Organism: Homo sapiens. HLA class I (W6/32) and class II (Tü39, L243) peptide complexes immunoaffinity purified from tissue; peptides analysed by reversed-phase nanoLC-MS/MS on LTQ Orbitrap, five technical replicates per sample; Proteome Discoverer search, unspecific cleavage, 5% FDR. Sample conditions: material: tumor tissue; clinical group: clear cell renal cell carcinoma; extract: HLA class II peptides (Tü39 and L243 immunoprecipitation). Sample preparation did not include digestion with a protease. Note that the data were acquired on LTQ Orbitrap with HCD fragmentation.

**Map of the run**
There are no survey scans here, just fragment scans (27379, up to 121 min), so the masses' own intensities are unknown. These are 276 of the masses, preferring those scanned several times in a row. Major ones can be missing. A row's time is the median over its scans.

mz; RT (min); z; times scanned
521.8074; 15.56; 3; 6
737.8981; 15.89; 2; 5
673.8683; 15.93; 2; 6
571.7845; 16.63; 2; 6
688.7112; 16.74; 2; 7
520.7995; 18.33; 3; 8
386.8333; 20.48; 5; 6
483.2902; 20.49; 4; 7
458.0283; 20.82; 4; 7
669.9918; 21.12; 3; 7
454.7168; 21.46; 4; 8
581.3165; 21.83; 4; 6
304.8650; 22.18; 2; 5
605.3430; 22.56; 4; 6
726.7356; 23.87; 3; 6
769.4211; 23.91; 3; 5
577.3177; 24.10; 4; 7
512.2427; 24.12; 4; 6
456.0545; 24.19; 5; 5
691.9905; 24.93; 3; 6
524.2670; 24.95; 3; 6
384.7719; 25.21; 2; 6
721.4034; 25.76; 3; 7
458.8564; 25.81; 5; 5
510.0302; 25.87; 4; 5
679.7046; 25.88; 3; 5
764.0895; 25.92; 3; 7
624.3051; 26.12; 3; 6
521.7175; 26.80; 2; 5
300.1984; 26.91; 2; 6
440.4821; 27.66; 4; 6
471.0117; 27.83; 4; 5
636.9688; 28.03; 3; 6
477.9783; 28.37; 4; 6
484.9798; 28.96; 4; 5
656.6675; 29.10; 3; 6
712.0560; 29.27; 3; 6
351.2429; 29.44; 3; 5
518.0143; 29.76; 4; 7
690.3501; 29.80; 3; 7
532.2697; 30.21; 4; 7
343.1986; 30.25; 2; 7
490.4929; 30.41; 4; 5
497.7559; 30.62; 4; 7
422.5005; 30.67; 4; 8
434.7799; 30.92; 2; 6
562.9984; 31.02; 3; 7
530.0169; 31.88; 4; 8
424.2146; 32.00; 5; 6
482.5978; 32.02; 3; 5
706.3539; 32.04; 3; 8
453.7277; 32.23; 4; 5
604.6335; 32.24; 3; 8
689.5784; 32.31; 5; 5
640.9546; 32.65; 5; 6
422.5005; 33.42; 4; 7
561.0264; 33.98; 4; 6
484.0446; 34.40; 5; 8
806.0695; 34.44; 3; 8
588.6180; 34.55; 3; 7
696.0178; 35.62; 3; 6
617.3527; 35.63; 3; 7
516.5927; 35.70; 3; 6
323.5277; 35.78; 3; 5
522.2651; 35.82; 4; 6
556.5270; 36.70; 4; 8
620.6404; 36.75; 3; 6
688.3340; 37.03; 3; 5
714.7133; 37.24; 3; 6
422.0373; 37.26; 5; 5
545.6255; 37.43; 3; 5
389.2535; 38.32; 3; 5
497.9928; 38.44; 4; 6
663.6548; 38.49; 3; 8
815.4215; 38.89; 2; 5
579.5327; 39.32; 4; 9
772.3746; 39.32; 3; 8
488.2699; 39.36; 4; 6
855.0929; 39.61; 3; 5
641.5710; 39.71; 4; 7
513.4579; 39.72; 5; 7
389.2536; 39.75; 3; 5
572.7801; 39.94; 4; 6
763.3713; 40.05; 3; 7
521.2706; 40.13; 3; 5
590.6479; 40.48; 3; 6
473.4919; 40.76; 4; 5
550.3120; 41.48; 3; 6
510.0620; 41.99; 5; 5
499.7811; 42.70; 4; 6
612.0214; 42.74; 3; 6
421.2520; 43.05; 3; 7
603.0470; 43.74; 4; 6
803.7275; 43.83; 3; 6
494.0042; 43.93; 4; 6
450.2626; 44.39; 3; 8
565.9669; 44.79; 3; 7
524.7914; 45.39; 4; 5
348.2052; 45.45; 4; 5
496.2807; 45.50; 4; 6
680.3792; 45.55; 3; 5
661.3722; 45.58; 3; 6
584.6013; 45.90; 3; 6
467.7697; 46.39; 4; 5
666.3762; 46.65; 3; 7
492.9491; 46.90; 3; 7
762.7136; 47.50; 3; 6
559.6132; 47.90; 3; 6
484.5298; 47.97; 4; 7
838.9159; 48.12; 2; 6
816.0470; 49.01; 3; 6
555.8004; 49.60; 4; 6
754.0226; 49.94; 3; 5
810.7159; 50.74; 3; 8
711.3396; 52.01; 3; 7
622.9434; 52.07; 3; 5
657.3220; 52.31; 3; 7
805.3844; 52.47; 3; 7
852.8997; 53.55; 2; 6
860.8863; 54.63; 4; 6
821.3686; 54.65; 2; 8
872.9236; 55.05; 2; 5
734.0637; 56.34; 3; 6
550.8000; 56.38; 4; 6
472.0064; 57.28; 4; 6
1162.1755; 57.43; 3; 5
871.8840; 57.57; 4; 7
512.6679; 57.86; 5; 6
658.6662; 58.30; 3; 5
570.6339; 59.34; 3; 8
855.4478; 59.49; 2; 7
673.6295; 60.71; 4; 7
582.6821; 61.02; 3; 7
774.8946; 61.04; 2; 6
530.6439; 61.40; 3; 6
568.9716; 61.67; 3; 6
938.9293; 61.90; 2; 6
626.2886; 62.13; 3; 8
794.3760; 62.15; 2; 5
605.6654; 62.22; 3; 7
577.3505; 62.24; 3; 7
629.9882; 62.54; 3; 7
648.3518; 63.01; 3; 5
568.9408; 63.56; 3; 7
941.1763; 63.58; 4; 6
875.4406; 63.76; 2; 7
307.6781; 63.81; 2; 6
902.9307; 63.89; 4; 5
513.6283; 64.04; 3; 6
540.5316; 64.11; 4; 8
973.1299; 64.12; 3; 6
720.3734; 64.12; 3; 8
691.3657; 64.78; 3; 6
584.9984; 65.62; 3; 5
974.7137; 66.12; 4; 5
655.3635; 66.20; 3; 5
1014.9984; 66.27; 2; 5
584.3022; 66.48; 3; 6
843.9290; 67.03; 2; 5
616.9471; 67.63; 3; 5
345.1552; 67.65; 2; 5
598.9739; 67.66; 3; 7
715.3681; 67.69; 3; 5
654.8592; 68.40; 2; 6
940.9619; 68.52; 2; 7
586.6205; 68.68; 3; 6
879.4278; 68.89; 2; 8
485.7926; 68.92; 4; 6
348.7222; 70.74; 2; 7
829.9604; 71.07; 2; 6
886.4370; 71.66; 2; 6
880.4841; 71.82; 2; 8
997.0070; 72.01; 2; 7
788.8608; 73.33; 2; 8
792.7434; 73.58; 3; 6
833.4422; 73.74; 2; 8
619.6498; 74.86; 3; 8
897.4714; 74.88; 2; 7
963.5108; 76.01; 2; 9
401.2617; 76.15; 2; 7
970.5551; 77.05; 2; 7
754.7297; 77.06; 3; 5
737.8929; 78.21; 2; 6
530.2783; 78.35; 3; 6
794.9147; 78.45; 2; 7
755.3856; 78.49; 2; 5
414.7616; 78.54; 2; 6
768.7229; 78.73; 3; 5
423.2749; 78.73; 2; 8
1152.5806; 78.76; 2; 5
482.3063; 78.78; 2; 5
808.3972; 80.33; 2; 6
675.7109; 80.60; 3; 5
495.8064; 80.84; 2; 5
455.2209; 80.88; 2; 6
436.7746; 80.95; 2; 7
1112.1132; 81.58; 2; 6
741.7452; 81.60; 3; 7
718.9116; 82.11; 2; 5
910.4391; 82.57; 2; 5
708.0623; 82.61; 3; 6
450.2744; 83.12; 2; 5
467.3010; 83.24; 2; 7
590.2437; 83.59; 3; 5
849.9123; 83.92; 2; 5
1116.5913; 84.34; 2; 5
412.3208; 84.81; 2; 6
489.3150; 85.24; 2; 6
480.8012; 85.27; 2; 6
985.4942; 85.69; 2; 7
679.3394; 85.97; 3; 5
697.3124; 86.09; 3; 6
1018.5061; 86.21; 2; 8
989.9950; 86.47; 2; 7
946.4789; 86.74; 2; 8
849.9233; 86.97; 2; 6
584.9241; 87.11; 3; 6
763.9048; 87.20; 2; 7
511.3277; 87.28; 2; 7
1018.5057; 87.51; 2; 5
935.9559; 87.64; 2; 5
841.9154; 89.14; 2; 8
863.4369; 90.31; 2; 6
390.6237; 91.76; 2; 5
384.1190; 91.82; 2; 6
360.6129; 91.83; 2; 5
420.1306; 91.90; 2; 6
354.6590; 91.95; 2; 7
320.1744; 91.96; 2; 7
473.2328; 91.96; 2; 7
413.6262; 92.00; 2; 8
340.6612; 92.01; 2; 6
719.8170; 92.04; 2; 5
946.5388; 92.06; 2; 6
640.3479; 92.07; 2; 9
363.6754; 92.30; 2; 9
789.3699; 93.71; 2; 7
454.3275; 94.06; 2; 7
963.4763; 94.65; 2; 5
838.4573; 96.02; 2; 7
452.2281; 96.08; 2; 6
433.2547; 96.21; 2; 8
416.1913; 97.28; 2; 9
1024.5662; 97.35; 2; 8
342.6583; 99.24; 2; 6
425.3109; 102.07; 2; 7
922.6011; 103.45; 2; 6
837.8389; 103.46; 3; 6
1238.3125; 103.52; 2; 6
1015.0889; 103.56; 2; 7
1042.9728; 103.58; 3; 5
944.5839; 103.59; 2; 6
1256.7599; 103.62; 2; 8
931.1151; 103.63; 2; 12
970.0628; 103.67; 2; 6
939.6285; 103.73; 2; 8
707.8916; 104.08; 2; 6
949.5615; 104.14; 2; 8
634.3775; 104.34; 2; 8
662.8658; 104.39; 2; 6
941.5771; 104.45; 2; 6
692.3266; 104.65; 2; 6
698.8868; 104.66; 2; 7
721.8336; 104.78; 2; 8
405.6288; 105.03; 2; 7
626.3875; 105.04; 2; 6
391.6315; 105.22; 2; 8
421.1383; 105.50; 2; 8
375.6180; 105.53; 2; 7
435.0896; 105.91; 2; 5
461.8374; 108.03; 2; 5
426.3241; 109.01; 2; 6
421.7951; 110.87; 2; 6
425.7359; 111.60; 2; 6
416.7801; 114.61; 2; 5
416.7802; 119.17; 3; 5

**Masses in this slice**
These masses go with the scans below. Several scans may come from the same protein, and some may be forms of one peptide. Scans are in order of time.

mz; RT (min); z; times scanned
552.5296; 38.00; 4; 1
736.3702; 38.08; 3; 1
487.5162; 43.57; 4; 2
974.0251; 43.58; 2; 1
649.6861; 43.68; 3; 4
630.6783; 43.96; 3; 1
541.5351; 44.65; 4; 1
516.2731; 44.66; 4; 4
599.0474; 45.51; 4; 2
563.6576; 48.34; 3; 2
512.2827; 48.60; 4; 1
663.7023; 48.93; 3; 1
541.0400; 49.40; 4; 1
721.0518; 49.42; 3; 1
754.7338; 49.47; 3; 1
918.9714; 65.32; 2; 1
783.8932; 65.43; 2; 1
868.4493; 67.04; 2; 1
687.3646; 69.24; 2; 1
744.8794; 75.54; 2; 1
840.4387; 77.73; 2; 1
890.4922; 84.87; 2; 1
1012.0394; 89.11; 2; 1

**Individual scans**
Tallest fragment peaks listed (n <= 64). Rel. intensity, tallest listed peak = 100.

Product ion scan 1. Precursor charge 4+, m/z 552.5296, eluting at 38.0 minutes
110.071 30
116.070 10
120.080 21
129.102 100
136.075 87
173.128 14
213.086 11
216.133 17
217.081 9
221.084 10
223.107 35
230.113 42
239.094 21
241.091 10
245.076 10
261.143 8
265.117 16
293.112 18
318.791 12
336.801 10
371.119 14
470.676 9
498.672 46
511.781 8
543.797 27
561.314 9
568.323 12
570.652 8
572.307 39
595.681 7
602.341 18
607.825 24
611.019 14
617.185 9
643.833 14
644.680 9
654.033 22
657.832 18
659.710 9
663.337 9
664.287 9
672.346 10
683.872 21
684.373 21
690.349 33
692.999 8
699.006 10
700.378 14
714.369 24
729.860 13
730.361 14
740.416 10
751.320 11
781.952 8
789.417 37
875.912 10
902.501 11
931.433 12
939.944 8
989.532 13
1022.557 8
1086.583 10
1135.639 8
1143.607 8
Best hit: ISKQEYDEAGPSIVHRKCF (prob. 99%)
From: Actin, alpha cardiac muscle 1 (ACTC1, P68032) (or a close relative)
Explained peaks: imm(Y) 136.075, y10++ 572.307, y6 789.417, y5 690.349, imm(H) 110.071, y9++ 543.797, y11++ 607.825, imm(F) 120.080, a2 173.128, y13++ 13C 730.361, y13++ 729.860, y8 989.532, y16-NH3++ 931.433, y7 902.501, y12++ 672.346, y15++ 875.912, y9 1086.583, y12-H2O++ 663.337, y16++ 939.944, y10 1143.607

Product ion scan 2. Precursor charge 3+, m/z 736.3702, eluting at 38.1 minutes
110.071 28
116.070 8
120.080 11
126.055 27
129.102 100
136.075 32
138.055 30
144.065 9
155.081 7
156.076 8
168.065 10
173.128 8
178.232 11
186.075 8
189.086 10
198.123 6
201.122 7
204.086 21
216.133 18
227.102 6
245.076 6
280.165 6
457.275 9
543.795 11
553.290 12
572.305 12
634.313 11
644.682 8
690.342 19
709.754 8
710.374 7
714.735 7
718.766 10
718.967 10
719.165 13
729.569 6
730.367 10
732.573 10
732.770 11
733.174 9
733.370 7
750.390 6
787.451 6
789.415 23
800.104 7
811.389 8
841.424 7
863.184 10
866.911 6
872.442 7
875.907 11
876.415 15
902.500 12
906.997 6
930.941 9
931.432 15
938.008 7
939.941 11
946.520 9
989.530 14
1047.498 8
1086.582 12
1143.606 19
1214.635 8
The same neutral mass as scan 1, at another charge and at about the same time. The peaks in common include scan 1's y7, y8, y9, y9++, y10, y10++, y15++ and y16++.
Best hit: ISKQEYDEAGPSIVHRKCF (prob. 99%)
From: Actin, alpha cardiac muscle 1 (ACTC1, P68032) (or a close relative)
Explained peaks: imm(Y) 136.075, imm(H) 110.071, y6 789.415, y10 1143.606, y5 690.342, y16-NH3++ 931.432, y15++ 13C 876.415, y8 989.530, y10++ 572.305, y9 1086.582, y7 902.500, y4 553.290, imm(F) 120.080, y15++ 875.907, y9++ 543.795, y16++ 939.941, prec-H2O+++ 730.367, b4 457.275, y16-H2O++ 930.941, a2 173.128, y14++ 811.389, y11 1214.635, y18++ 1047.498, b2 201.122, y15-H2O++ 866.911

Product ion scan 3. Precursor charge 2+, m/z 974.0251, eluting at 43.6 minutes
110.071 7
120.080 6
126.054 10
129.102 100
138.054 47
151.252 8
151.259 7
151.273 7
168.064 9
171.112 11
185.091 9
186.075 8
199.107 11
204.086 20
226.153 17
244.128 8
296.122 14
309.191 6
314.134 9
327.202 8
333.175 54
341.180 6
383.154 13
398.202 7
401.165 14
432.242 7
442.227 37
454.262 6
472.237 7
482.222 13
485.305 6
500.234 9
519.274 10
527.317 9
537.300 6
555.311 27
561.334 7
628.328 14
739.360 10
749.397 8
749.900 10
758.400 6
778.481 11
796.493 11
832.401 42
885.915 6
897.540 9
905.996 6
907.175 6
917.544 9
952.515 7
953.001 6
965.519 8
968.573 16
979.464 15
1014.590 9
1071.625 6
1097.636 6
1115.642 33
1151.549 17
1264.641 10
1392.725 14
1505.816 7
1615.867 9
Best hit: TPKDIKLTAFPSESVKEG (prob. 99%)
From: Vascular cell adhesion protein 1 (VCAM1, P19320)
Explained peaks: y3 333.175, y8 832.401, b4 442.227, b10 1115.642, b5 555.311, internal-PK 226.153, y11 1151.549, b9 968.573, y9 979.464, y13 1392.725, internal-PSES 401.165, internal-PSE-H2O 296.122, internal-PSESVK 628.328, b7 796.493, a2 171.112, b2 199.107, b7-H2O 778.481, y12 1264.641, b14-NH3++ 749.900, y5 519.274, internal-PS 185.091, internal-PSE 314.134, internal-PSESV 500.234, b8 897.540, a5 527.317, internal-KD 244.128, prec-NH3++ 965.519, b3 327.202, b14-H2O++ 749.397, y14 1505.816, y4 432.242, imm(F) 120.080, b3-H2O 309.191, internal-KDIK 485.305, b14++ 758.400, internal-PKD 341.180, b10-H2O 1097.636, b5-H2O 537.300, internal-PKDI 454.262

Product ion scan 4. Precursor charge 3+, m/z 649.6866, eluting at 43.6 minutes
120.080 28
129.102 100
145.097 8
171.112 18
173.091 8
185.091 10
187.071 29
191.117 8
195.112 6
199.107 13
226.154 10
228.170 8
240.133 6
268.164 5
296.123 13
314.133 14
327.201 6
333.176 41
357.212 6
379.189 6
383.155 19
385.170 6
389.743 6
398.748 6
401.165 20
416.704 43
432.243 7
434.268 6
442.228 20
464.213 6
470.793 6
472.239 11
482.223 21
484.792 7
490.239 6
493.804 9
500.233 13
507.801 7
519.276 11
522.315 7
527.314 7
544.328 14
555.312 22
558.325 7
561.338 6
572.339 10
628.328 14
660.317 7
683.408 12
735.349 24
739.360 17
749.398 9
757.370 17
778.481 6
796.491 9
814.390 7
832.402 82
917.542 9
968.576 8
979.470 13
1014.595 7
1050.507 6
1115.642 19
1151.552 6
The same neutral mass as scan 3, at another charge and at about the same time. The peaks in common include scan 3's b9, b10, y3, y4, y5, y8, y9 and y11.
Best hit: TPKDIKLTAFPSESVKEG (prob. 99%)
From: Vascular cell adhesion protein 1 (VCAM1, P19320)
Explained peaks: y8 832.402, y8++ 416.704, y3 333.176, y2-H2O 187.071, imm(F) 120.080, y7 735.349, b5 555.312, b4 442.228, internal-PSES 401.165, b10 1115.642, a2 171.112, internal-PSE 314.133, internal-PSESVK 628.328, y9 979.470, internal-PSESV 500.233, internal-PSE-H2O 296.123, b2 199.107, b6 683.408, y5 519.276, internal-PK 226.154, internal-PS 185.091, b7 796.491, b14-H2O++ 749.398, internal-TA 173.091, b9 968.576, internal-VK 228.170, internal-TA-CO 145.097, y8-H2O 814.390, a5 527.314, b10++ 558.325, b9++ 484.792, y4 432.243, y10 1050.507, b7++ 398.748, b7-H2O++ 389.743, internal-KDI 357.212, b7-H2O 778.481, y9++ 490.239, b3 327.201, y11 1151.552

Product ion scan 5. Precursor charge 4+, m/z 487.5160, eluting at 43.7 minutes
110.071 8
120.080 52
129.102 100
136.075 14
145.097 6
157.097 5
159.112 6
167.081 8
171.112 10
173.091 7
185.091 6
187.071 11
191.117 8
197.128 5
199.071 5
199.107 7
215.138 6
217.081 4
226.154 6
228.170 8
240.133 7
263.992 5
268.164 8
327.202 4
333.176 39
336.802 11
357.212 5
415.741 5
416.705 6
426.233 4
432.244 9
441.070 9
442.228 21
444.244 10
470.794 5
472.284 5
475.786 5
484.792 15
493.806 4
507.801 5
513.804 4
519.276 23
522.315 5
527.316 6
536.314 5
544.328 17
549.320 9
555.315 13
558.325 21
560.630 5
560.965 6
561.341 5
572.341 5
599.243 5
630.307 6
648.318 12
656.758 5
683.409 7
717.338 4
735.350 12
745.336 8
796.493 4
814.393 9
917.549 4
The same neutral mass as scan 3, at another charge and at about the same time. Recurring here: that scan's b2, b3, b4, b5, b7, y3, y4 and y5.
Best hit: TPKDIKLTAFPSESVKEG (prob. 99%)
From: Vascular cell adhesion protein 1 (VCAM1, P19320)
Explained peaks: imm(F) 120.080, y3 333.176, y5 519.276, b10++ 558.325, b4 442.228, b9++ 484.792, b5 555.315, y6 648.318, y7 735.350, y2-H2O 187.071, internal-ESVK 444.244, a2 171.112, y4 432.244, b10-H2O++ 549.320, y8-H2O 814.393, internal-PS-H2O 167.081, internal-VK 228.170, b2 199.107, internal-TA 173.091, b6 683.409, y8++ 416.705, internal-PS 185.091, y6-H2O 630.307, a5 527.316, internal-LT 215.138, internal-PK 226.154, internal-TA-CO 145.097, internal-PS-CO 157.097, internal-LT-H2O 197.128, b9-H2O++ 475.786, internal-SE-H2O 199.071, internal-KDI 357.212, b7 796.493, b3 327.202, y7-H2O 717.338, internal-SE 217.081

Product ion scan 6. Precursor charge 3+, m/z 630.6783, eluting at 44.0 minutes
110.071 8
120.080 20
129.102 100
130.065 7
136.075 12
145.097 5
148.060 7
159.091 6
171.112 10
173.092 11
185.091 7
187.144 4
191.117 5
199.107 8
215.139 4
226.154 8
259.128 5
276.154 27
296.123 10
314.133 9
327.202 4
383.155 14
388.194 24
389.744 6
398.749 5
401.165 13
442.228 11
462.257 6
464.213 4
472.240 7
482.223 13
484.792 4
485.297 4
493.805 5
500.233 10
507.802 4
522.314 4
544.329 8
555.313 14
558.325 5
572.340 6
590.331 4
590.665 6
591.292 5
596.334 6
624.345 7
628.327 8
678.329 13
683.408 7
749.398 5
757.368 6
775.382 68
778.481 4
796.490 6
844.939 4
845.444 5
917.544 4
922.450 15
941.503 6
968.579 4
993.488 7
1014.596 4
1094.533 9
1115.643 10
Relative to scan 5, this peptide measures about 57.02 Da lighter. Shared peaks include scan 5's b2, b3, b4, b5, b6, b7, b9++ and b10++. Shifted by that mass, divided by the ion's charge: that scan's y3 to 276.154 (y2 here), y5 to 462.257 (y4 here), y6 to 591.292 (y5 here), y7 to 678.329 (y6 here), y8++ to 388.194 (y7++ here).
Best hit: TPKDIKLTAFPSESVKE (prob. 99%)
From: Vascular cell adhesion protein 1 (VCAM1, P19320)
Explained peaks: y7 775.382, y2 276.154, y7++ 388.194, imm(F) 120.080, y8 922.450, b5 555.313, internal-PSES 401.165, y6 678.329, b4 442.228, internal-TA 173.092, internal-PSE-H2O 296.123, a2 171.112, internal-PSESV 500.233, b10 1115.643, internal-PSE 314.133, y10 1094.533, internal-PSESVK 628.327, b2 199.107, internal-PK 226.154, b6 683.408, y9 993.488, internal-PS 185.091, y1 148.060, y4 462.257, b7 796.490, b7-H2O++ 389.744, y7-H2O 757.368, b10++ 558.325, b14-H2O++ 749.398, internal-TA-CO 145.097, b7++ 398.749, y2-NH3 259.128, y5 591.292, b9++ 13C 485.297, b3 327.202, b7-H2O 778.481, internal-LT 215.139, b9++ 484.792, internal-LT-CO 187.144, b9 968.579

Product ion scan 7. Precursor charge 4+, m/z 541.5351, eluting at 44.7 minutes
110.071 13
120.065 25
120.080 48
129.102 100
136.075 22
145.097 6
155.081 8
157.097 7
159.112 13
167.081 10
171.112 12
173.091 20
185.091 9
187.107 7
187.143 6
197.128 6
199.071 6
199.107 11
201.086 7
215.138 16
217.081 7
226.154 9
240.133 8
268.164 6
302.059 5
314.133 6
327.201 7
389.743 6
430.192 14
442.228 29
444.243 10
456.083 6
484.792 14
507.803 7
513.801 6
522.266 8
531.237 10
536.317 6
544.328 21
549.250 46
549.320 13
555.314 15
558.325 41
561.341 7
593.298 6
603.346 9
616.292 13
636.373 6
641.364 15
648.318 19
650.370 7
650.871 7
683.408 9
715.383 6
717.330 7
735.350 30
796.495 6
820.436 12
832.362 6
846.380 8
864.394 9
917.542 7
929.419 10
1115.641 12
Compared with scan 4, this peptide measures about 216.07 Da heavier. The peaks in common include scan 4's b3, b4, b5, b6, b7, b9++, b10 and b10++. Moved by the same mass: that scan's y3 to 549.250 (y5 here), y4 to 648.318 (y6 here), y5 to 735.350 (y7 here).
Best hit: TPKDIKLTAFPSESVKEGDT (prob. 99%)
From: Vascular cell adhesion protein 1 (VCAM1, P19320)
Explained peaks: imm(F) 120.080, y5 549.250, b10++ 558.325, y7 735.350, b4 442.228, y1 120.065, internal-TA 173.091, y6 648.318, internal-LT 215.138, b12-H2O++ 641.364, b5 555.314, b9++ 484.792, internal-KEGD 430.192, b10-H2O++ 549.320, internal-SV-CO 159.112, a2 171.112, b10 1115.641, b2 199.107, y5-H2O 531.237, internal-ESVK 444.243, internal-PS-H2O 167.081, internal-PK 226.154, y8 864.394, b6 683.408, internal-PS 185.091, y8-H2O 846.380, internal-TA-H2O 155.081, internal-PS-CO 157.097, y2-H2O 217.081, internal-SV 187.107, b12++ 13C 650.871, b12++ 650.370, b3 327.201, internal-PSE 314.133, b7-H2O++ 389.743, internal-LT-H2O 197.128, b7 796.495, internal-LT-CO 187.143, internal-TA-CO 145.097

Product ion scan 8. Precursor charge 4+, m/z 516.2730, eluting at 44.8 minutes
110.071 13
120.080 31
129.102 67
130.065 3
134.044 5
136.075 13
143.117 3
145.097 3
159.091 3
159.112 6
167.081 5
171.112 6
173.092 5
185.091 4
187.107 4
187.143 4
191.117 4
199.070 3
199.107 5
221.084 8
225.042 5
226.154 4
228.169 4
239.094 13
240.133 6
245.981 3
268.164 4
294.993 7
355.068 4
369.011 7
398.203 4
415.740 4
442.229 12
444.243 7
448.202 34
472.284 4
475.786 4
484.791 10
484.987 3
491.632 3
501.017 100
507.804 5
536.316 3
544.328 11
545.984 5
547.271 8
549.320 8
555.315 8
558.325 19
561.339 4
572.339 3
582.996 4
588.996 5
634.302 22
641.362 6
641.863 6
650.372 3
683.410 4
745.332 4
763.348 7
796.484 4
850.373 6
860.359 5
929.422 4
Relative to scan 7, the neutral mass is about 101.05 Da lighter. The peaks in common include scan 7's b2, b4, b5, b6, b7, b9++, b10++ and b12++. Shifted by that mass: scan 7's y5 to 448.202 (y4 here), y6 to 547.271 (y5 here), y7 to 634.302 (y6 here), y8 to 763.348 (y7 here).
Best hit: TPKDIKLTAFPSESVKEGD (prob. 99%)
From: Vascular cell adhesion protein 1 (VCAM1, P19320)
Explained peaks: y4 448.202, imm(F) 120.080, y6 634.302, b10++ 558.325, b4 442.229, b9++ 484.791, y5 547.271, b10-H2O++ 549.320, b5 555.315, internal-ESVK 444.243, y7 763.348, y8 850.373, a2 171.112, b12-H2O++ 13C 641.863, b12-H2O++ 641.362, y1 134.044, b2 199.107, b6 683.410, y9-H2O 929.422, y7-H2O 745.332, b9-H2O++ 475.786, b7 796.484, b12++ 650.372

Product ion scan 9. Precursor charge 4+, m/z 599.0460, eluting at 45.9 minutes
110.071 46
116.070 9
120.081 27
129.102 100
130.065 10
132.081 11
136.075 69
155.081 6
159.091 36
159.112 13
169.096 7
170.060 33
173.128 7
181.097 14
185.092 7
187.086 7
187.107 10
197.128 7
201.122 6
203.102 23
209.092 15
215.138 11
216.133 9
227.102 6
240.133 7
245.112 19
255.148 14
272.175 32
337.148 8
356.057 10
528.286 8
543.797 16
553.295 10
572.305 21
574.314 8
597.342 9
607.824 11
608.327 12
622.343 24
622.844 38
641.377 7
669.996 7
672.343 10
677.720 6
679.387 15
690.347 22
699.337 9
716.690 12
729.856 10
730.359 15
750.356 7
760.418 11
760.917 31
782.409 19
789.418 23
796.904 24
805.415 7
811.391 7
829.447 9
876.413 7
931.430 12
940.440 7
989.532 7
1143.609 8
Against scan 1, the neutral mass is about 186.07 Da heavier. Recurring here: scan 1's y6, y8, y9++, y10, y10++, y11++, y12++ and y13++.
Best hit: WISKQEYDEAGPSIVHRKCF (prob. 99%)
From: Actin, alpha cardiac muscle 1 (ACTC1, P68032) (or a close relative)
Explained peaks: imm(Y) 136.075, imm(H) 110.071, imm(W) 159.091, a2 272.175, imm(F) 120.081, y6 789.418, y5 690.347, y10++ 572.305, y9++ 543.797, y13++ 13C 730.359, y11++ 13C 608.327, y16-NH3++ 931.430, y11++ 607.824, y4 553.295, y13++ 729.856, y12++ 672.343, y10 1143.609, y8 989.532, y14++ 811.391

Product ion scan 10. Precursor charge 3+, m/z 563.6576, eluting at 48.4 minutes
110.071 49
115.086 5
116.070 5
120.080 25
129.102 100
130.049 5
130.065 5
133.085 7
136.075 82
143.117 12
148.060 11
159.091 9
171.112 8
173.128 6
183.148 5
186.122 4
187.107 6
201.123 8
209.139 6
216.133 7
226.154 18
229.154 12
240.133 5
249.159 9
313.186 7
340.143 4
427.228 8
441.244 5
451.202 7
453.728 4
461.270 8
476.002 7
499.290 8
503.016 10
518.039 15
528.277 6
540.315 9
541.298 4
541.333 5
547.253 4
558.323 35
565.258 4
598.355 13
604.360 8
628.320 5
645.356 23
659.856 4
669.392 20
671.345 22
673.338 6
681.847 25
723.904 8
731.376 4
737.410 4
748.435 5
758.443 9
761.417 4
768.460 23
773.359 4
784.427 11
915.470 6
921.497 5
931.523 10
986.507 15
Best hit: AVKELQVYISPKNTV (prob. 99%)
From: Vascular cell adhesion protein 1 (VCAM1, P19320)
Explained peaks: imm(Y) 136.075, y5 558.323, y6 645.356, b7 768.460, b6 669.392, a2 143.117, b8 931.523, y5-H2O 540.315, y7 758.443, b2 171.112, y2-H2O 201.123, y4 461.270, internal-SPKN 427.228, internal-KELQ 499.290, internal-SPK 313.186, y8 921.497, b5 541.333, internal-PKNT 441.244, y5-NH3 541.298
Further peaks fit a co-eluting peptide: SNRVVDLMAHMASKE/3 at m/z 563.28, with y1 148.060, b6 671.345, y7 773.359, b7 784.427, b8 915.470, b9 986.507

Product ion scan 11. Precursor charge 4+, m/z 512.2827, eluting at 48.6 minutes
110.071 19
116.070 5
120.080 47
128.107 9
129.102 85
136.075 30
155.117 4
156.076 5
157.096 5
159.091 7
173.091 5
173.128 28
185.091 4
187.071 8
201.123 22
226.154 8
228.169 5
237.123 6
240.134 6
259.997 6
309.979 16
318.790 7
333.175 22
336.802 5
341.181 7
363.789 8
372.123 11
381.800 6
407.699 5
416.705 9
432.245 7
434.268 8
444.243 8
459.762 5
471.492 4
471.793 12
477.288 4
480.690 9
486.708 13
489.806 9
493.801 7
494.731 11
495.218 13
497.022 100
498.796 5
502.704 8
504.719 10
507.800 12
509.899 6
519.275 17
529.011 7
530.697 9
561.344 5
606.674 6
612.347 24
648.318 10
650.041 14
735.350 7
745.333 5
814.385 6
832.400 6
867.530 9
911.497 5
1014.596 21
Relative to scan 4, the neutral mass is about 99.06 Da heavier. Shared peaks include scan 4's y3, y4, y5, y7, y8 and y8++.
Best hit: VTPKDIKLTAFPSESVKEG (prob. 90%)
From: Vascular cell adhesion protein 1 (VCAM1, P19320)
Explained peaks: imm(F) 120.080, a2 173.128, b2 201.123, y3 333.175, y5 519.275, y6 648.318, y8++ 416.705, b9-H2O++ 489.806, internal-ESVK 444.243, y2-H2O 187.071, y7 735.350, y4 432.245, internal-PKD 341.181, y8-H2O 814.385, y8 832.400, y8-H2O++ 407.699

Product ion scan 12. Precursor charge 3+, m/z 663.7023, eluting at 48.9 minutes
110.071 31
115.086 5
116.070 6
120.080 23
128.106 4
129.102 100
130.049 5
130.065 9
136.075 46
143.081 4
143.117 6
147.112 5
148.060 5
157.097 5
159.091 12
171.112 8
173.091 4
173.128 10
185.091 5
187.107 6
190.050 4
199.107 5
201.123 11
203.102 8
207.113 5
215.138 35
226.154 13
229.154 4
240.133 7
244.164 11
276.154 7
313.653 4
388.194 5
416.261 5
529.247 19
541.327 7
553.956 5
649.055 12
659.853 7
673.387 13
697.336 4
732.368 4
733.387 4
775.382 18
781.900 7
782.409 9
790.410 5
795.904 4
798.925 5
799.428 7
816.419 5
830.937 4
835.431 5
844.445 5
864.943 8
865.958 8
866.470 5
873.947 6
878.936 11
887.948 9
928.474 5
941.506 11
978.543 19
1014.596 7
Compared with scan 11, the neutral mass is about 57.02 Da lighter. Recurring here: that scan's b2. Moved by the same mass, divided by the ion's charge: that scan's y3 to 276.154 (y2 here), y8 to 775.382 (y7 here), y8++ to 388.194 (y7++ here).
Best hit: VTPKDIKLTAFPSESVKE (prob. 90%)
From: Vascular cell adhesion protein 1 (VCAM1, P19320)
Explained peaks: imm(F) 120.080, y7 775.382, b2 201.123, a2 173.128, y14++ 782.409, y2 276.154, y12-NH3++ 659.853, b15-NH3++ 799.428, y1 148.060, b15-H2O++ 798.925, y7++ 388.194, y1-H2O 130.049

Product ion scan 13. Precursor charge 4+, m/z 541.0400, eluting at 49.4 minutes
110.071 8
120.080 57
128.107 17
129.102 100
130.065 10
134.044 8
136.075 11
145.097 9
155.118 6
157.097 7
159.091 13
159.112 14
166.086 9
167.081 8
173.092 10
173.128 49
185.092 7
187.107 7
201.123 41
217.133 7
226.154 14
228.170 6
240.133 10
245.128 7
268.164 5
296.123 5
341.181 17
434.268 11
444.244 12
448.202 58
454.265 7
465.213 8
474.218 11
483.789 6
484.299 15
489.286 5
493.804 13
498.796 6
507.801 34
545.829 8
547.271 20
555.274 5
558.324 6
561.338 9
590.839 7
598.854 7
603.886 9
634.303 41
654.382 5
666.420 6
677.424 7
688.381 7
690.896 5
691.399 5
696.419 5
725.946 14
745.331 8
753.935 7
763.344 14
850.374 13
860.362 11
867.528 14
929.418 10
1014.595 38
Compared with scan 8, the neutral mass is about 99.07 Da heavier. The peaks in common include scan 8's y1, y4, y5, y6, y7 and y8. Shifted by that mass: that scan's b5 to 654.382 (b6 here).
Best hit: VTPKDIKLTAFPSESVKEGD (prob. 90%)
From: Vascular cell adhesion protein 1 (VCAM1, P19320)
Explained peaks: y4 448.202, imm(F) 120.080, a2 173.128, b2 201.123, y6 634.303, y5 547.271, internal-PKD 341.181, y7 763.344, y8 850.374, internal-ESVK 444.244, y9++ 474.218, y9-H2O 929.418, y9-H2O++ 465.213, y1 134.044, y7-H2O 745.331, b11-H2O++ 598.854, internal-PKDI 454.265, b13-H2O++ 13C 691.399, b13-H2O++ 690.896, b6 654.382

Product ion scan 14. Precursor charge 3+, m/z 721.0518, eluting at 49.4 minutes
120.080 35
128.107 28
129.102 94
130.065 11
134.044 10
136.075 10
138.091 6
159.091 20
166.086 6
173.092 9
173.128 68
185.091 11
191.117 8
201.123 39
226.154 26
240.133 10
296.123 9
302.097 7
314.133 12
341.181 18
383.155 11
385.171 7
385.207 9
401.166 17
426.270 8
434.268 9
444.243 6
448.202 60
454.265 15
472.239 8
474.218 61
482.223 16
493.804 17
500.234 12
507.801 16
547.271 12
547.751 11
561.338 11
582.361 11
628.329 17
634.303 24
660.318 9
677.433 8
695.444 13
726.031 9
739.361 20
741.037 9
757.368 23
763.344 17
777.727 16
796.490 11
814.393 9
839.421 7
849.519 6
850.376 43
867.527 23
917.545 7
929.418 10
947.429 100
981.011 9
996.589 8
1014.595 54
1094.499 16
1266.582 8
Same neutral mass as scan 13, at another charge and at about the same time. The peaks in common include scan 13's b2, y1, y4, y5, y6, y7, y8 and y9++.
Best hit: VTPKDIKLTAFPSESVKEGD (prob. 99%)
From: Vascular cell adhesion protein 1 (VCAM1, P19320)
Explained peaks: y9 947.429, a2 173.128, y9++ 474.218, y4 448.202, y8 850.376, b2 201.123, imm(F) 120.080, internal-PK 226.154, y6 634.303, internal-PKD 341.181, internal-PSES 401.166, y7 763.344, internal-PSESVK 628.329, y10 1094.499, internal-PKDI 454.265, internal-PKDIKL 695.444, internal-PSESV 500.234, y5 547.271, internal-PSE 314.133, internal-PKDIK 582.361, internal-PS 185.091, y10++ 547.751, y9-H2O 929.418, y1 134.044, internal-PSE-H2O 296.123, y18++ 981.011, internal-TA 173.092, b4 426.270, y12 1266.582, y3-H2O 302.097, internal-ESVK 444.243

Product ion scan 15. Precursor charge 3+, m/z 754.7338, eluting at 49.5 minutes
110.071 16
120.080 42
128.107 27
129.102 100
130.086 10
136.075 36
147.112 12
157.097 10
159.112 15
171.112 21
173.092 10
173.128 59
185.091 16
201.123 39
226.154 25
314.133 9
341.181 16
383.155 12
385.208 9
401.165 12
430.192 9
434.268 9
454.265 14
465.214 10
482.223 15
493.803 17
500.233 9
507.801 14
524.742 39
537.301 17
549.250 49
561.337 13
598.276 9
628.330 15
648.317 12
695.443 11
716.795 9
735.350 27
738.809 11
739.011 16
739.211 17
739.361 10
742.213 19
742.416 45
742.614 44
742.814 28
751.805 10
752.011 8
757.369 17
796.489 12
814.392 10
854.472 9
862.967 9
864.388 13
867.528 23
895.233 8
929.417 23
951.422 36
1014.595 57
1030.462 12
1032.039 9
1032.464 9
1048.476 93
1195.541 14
Against scan 7, the neutral mass is about 99.07 Da heavier. Recurring here: that scan's y5, y6, y7 and y8.
Best hit: VTPKDIKLTAFPSESVKEGDT (prob. 90%)
From: Vascular cell adhesion protein 1 (VCAM1, P19320)
Explained peaks: y10 1048.476, a2 173.128, y5 549.250, imm(F) 120.080, b2 201.123, y10++ 524.742, y9 951.422, y7 735.350, internal-PKD 341.181, internal-PSESVK 628.330, y11 1195.541, internal-PKDI 454.265, y8 864.388, internal-PSES 401.165, y10-H2O 1030.462, y6 648.317, internal-PKDIKL 695.443, y11++ 598.276, internal-PSE 314.133, internal-PSESV 500.233, internal-KEGD 430.192

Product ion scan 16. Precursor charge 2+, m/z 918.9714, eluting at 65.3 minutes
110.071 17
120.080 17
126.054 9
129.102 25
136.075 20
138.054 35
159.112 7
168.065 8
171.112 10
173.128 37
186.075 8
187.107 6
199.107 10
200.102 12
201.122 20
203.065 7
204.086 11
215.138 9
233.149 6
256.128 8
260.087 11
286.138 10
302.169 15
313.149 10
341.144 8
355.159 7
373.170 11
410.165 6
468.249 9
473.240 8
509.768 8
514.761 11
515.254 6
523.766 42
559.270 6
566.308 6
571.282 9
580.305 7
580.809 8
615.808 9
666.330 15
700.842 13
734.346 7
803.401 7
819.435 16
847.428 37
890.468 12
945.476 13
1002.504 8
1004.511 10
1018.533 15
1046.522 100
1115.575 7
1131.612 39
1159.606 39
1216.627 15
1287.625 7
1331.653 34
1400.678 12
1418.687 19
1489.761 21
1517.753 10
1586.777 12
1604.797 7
Best hit: TPESRYLAQIGDSVSLT (prob. 99%)
From: Vascular cell adhesion protein 1 (VCAM1, P19320)
Explained peaks: b9 1046.522, b9++ 523.766, b10 1159.606, a10 1131.612, internal-SL-CO 173.128, b7 847.428, b12 1331.653, a14 1489.761, imm(Y) 136.075, internal-SL 201.122, b13 1418.687, a7 819.435, y3-H2O 302.169, a9 1018.533, b11 1216.627, b12++ 666.330, b13-H2O++ 700.842, b13-H2O 1400.678, internal-AQ 200.102, b15-H2O 1586.777, internal-GDS 260.087, b9-H2O++ 514.761, internal-IGDS 373.170, b2 199.107, internal-IGD 286.138, b14 1517.753, a2 171.112, b5 571.282, y2-H2O 215.138, b10++ 13C 580.809, b6 734.346, b15 1604.797, b10++ 580.305, internal-SV-CO 159.112, internal-DS 203.065, internal-SV 187.107, y2 233.149, b9-NH3++ 515.254

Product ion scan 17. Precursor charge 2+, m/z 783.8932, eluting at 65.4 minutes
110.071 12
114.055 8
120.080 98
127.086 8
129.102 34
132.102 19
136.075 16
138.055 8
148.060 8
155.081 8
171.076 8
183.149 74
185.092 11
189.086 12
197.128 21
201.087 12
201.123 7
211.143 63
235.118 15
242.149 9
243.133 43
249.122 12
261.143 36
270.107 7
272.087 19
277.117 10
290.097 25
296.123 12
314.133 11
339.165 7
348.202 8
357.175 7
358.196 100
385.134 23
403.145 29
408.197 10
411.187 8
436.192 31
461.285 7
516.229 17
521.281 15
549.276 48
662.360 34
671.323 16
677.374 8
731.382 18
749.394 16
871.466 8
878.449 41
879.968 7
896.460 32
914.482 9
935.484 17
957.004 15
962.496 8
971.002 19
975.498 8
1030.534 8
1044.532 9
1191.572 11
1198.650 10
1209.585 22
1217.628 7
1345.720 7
Best hit: SNPHLLSFPSEPLE (prob. 99%)
From: Leukocyte immunoglobulin-like receptor subfamily A member 6 (LILRA6, Q6PI73)
Explained peaks: y3 358.196, imm(F) 120.080, internal-PL-CO 183.149, internal-PL 211.143, b5 549.276, y2-H2O 243.133, b8-H2O 878.449, y2 261.143, b6 662.360, b8 896.460, b4 436.192, b11 1209.585, b7-H2O 731.382, b7 749.394, y6 671.323, a5 521.281, internal-PH 235.118, imm(H) 110.071, internal-PSE-H2O 296.123, b11-H2O 1191.572, internal-PSE 314.133, internal-PS 185.092, a4 408.197, y1 148.060, internal-PSEP 411.187, b9-H2O 975.498, internal-PHL 348.202, internal-LS 201.123, internal-PHLL 461.285

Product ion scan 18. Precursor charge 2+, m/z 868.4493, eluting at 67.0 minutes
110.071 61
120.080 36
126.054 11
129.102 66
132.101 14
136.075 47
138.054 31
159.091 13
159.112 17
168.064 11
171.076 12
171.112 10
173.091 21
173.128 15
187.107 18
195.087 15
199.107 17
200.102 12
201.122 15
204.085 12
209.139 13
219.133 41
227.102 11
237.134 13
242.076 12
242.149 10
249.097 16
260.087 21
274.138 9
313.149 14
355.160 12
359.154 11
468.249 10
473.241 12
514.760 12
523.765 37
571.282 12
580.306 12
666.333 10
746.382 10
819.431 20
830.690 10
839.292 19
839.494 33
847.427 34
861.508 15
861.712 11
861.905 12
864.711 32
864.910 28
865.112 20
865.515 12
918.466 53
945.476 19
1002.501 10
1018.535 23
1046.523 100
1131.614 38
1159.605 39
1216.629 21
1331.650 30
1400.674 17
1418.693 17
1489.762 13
Compared with scan 16, the neutral mass is about 101.04 Da lighter. Shared peaks include scan 16's b9, b9++, b10, b10++, b11, b12, b12++ and b13. Shifted by that mass: scan 16's y2 to 132.101 (y1 here).
Best hit: TPESRYLAQIGDSVSL (prob. 99%)
From: Vascular cell adhesion protein 1 (VCAM1, P19320)
Explained peaks: b9 1046.523, b8 918.466, imm(Y) 136.075, y2 219.133, b10 1159.605, a10 1131.614, b9++ 523.765, b7 847.427, b12 1331.650, b11 1216.629, internal-GDS 260.087, a7 819.431, b13-H2O 1400.674, b13 1418.693, b2 199.107, y2-H2O 201.122, y1 132.101, b9-H2O++ 514.760, b10++ 580.306, b5 571.282, internal-GDS-H2O 242.076, internal-GDSV 359.154, internal-PESRYL 746.382, a2 171.112, b12++ 666.333, internal-SVS 274.138

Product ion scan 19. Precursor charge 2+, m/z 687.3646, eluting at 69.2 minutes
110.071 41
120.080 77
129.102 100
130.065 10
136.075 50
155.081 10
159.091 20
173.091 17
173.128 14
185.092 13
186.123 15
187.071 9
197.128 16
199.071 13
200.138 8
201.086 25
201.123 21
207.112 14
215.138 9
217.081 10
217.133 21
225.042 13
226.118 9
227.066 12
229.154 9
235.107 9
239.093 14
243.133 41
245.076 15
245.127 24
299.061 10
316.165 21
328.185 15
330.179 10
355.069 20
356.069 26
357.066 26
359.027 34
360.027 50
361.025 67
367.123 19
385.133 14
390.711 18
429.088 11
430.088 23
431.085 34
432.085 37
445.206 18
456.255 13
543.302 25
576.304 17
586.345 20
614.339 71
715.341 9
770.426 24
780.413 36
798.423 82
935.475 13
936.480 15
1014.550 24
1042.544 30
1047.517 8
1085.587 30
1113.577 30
Best hit: RAPFAAPSPFAEL (prob. 90%)
From: Thymidine phosphorylase (TYMP, P19971)
Explained peaks: b8 798.423, imm(F) 120.080, b6 614.339, y2-H2O 243.133, b8-H2O 780.413, b10 1042.544, a11 1085.587, b11 1113.577, b5 543.302, a8 770.426, a10 1014.550, internal-APF 316.165, a6 586.345, b8-H2O++ 390.711, internal-PFAE 445.206, y5 576.304

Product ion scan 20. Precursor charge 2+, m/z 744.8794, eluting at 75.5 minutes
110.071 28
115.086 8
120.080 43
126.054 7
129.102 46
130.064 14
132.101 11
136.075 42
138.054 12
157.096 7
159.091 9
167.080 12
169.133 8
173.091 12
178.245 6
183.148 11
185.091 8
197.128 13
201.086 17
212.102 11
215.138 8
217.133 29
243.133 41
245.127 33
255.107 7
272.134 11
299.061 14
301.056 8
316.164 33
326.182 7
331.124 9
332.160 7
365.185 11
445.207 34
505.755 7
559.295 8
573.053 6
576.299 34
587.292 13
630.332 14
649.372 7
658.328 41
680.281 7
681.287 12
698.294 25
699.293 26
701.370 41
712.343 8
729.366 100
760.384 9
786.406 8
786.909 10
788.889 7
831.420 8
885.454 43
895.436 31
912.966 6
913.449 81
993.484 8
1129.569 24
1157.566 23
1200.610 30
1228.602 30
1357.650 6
Compared with scan 19, the neutral mass is about 115.03 Da heavier. Recurring here: scan 19's y5. Shifted by that mass: that scan's b5 to 658.328 (b6 here), b6 to 729.366 (b7 here), b8 to 913.449 (b9 here), b10 to 1157.566 (b11 here), b11 to 1228.602 (b12 here).
Best hit: DRAPFAAPSPFAEL (prob. 99%)
From: Thymidine phosphorylase (TYMP, P19971)
Explained peaks: b7 729.366, b9 913.449, imm(F) 120.080, a9 885.454, y2-H2O 243.133, a7 701.370, b6 658.328, internal-PFAE 445.207, y5 576.299, internal-PF 245.127, internal-APF 316.164, b9-H2O 895.436, b12 1228.602, a12 1200.610, internal-PF-CO 217.133, a11 1129.569, b11 1157.566, internal-AE 201.086, a6 630.332, b5 587.292, internal-PS-H2O 167.080, internal-AE-CO 173.091, b2 272.134, b7++ 365.185, y1 132.101, y7 760.384, internal-PS 185.091, y8 831.420, a5 559.295, b7-NH3 712.343, b2-NH3 255.107, internal-SPF 332.160, internal-PS-CO 157.096, b10++ 505.755, b13 1357.650

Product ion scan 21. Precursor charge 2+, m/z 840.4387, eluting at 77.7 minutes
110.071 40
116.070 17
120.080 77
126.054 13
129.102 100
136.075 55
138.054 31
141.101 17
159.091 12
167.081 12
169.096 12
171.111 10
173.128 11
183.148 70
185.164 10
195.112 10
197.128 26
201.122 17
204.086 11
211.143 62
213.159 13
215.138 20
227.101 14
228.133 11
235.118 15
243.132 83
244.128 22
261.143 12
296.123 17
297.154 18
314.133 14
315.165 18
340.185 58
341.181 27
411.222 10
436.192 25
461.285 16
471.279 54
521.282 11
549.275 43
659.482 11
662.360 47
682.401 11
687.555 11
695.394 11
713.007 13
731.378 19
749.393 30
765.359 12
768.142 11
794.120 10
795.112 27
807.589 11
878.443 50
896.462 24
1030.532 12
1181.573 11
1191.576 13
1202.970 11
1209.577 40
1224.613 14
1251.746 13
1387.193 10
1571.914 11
Relative to scan 17, the neutral mass is about 113.09 Da heavier. Recurring here: scan 17's b4, b5, b6, b7, b8 and b11. Moved by the same mass: that scan's y1 to 261.143 (y2 here), y3 to 471.279 (y4 here).
Best hit: SNPHLLSFPSEPLEL (prob. 99%)
From: Leukocyte immunoglobulin-like receptor subfamily A member 6 (LILRA6, Q6PI73)
Explained peaks: y2-H2O 243.132, imm(F) 120.080, internal-EPL 340.185, y4 471.279, b8-H2O 878.443, b6 662.360, b5 549.275, imm(H) 110.071, b11 1209.577, b7 749.393, b4 436.192, b8 896.462, b7-H2O 731.378, internal-PSE-H2O 296.123, internal-PHLL 461.285, internal-PSE 314.133, b11-H2O 1191.576, y2 261.143, a5 521.282

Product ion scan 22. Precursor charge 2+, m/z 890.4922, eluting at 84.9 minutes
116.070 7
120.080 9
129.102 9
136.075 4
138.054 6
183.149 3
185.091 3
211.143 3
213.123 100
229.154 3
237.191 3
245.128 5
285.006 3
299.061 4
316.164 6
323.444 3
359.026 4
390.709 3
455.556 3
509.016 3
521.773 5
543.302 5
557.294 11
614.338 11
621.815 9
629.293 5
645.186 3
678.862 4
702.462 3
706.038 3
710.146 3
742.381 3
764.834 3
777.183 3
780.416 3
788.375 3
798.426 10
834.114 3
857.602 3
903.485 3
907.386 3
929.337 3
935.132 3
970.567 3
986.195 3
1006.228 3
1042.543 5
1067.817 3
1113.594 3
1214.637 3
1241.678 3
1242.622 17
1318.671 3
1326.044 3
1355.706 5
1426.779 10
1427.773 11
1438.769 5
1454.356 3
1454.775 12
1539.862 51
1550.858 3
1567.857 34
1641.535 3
Compared with scan 19, this peptide measures about 406.26 Da heavier. Shared peaks include scan 19's b5, b6, b8 and b10.
Best hit: RAPFAAPSPFAELVLPP (prob. 99%)
From: Thymidine phosphorylase (TYMP, P19971)
Explained peaks: y2 213.123, a15 1539.862, b15 1567.857, b12 1242.622, b14 1454.775, a14 13C 1427.773, b6 614.338, b11++ 557.294, a14 1426.779, b8 798.426, b12++ 621.815, imm(F) 120.080, y1 116.070, internal-APF 316.164, internal-PSPFAE 629.293, b13 1355.706, b10++ 521.773, internal-PF 245.128, b10 1042.543, b5 543.302, internal-LP 211.143, internal-PS 185.091, b8-H2O 780.416, internal-LP-CO 183.149, b8-H2O++ 390.709

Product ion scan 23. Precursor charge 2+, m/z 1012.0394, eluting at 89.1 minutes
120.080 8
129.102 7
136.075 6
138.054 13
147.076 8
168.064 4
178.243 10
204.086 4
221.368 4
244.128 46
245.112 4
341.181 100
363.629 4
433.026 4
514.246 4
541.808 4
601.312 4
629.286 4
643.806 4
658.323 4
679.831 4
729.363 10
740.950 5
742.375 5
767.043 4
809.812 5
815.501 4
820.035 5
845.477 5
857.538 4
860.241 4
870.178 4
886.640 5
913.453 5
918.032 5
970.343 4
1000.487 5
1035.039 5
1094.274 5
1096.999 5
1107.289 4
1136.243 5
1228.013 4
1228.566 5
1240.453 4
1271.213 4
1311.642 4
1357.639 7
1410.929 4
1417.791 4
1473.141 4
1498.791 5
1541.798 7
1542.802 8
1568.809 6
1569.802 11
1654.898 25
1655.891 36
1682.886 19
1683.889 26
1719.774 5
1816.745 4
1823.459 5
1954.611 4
Against scan 20, the neutral mass is about 534.32 Da heavier. The peaks in common include scan 20's b6, b7, b9 and b13.
Best hit: DRAPFAAPSPFAELVLPPQ (prob. 90%)
From: Thymidine phosphorylase (TYMP, P19971)
Explained peaks: y3 341.181, y2 244.128, a16 13C 1655.891, b16 13C 1683.889, a16 1654.898, b16 1682.886, b15 1569.802, b7 729.363, imm(F) 120.080, a15 13C 1542.802, y1 147.076, a15 1541.798, b13 1357.639, b9 913.453, b6 658.323, internal-PSPFAE 629.286

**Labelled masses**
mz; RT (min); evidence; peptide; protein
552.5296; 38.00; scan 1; ISKQEYDEAGPSIVHRKCF; ACTC1 (or a close relative)
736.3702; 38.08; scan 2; ISKQEYDEAGPSIVHRKCF; ACTC1 (or a close relative)
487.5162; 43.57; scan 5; TPKDIKLTAFPSESVKEG; VCAM1
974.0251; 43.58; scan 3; TPKDIKLTAFPSESVKEG; VCAM1
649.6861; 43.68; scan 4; TPKDIKLTAFPSESVKEG; VCAM1
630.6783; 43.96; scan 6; TPKDIKLTAFPSESVKE; VCAM1
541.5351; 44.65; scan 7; TPKDIKLTAFPSESVKEGDT; VCAM1
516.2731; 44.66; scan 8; TPKDIKLTAFPSESVKEGD; VCAM1
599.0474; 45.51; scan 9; WISKQEYDEAGPSIVHRKCF; ACTC1 (or a close relative)
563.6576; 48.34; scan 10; AVKELQVYISPKNTV; VCAM1
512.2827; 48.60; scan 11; VTPKDIKLTAFPSESVKEG; VCAM1
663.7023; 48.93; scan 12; VTPKDIKLTAFPSESVKE; VCAM1
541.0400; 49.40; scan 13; VTPKDIKLTAFPSESVKEGD; VCAM1
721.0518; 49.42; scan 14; VTPKDIKLTAFPSESVKEGD; VCAM1
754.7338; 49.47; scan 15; VTPKDIKLTAFPSESVKEGDT; VCAM1
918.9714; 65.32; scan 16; TPESRYLAQIGDSVSLT; VCAM1
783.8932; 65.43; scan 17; SNPHLLSFPSEPLE; LILRA6
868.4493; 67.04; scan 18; TPESRYLAQIGDSVSL; VCAM1
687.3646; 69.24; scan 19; RAPFAAPSPFAEL; TYMP
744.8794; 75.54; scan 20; DRAPFAAPSPFAEL; TYMP
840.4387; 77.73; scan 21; SNPHLLSFPSEPLEL; LILRA6
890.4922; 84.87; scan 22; RAPFAAPSPFAELVLPP; TYMP
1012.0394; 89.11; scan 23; DRAPFAAPSPFAELVLPPQ; TYMP

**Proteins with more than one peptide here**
- Scans 1, 2 and 9: 2 peptides of Actin, alpha cardiac muscle 1 (ACTC1, P68032). These scans cover residues 358-377 of its 377 residues. Each could also come from a close relative.
- Scans 3, 4, 5, 6, 7, 8, 10, 11, 12, 13, 14, 15, 16 and 18: 11 peptides of Vascular cell adhesion protein 1 (VCAM1, P19320). These scans cover residues 30-46, 213-227 and 598-618 of its 739 residues.
- Scans 17 and 21: 2 peptides of Leukocyte immunoglobulin-like receptor subfamily A member 6 (LILRA6, Q6PI73). These scans cover residues 402-416 of its 481 residues.
- Scans 19, 20, 22 and 23: 4 peptides of Thymidine phosphorylase (TYMP, P19971). These scans cover residues 463-481 of its 482 residues.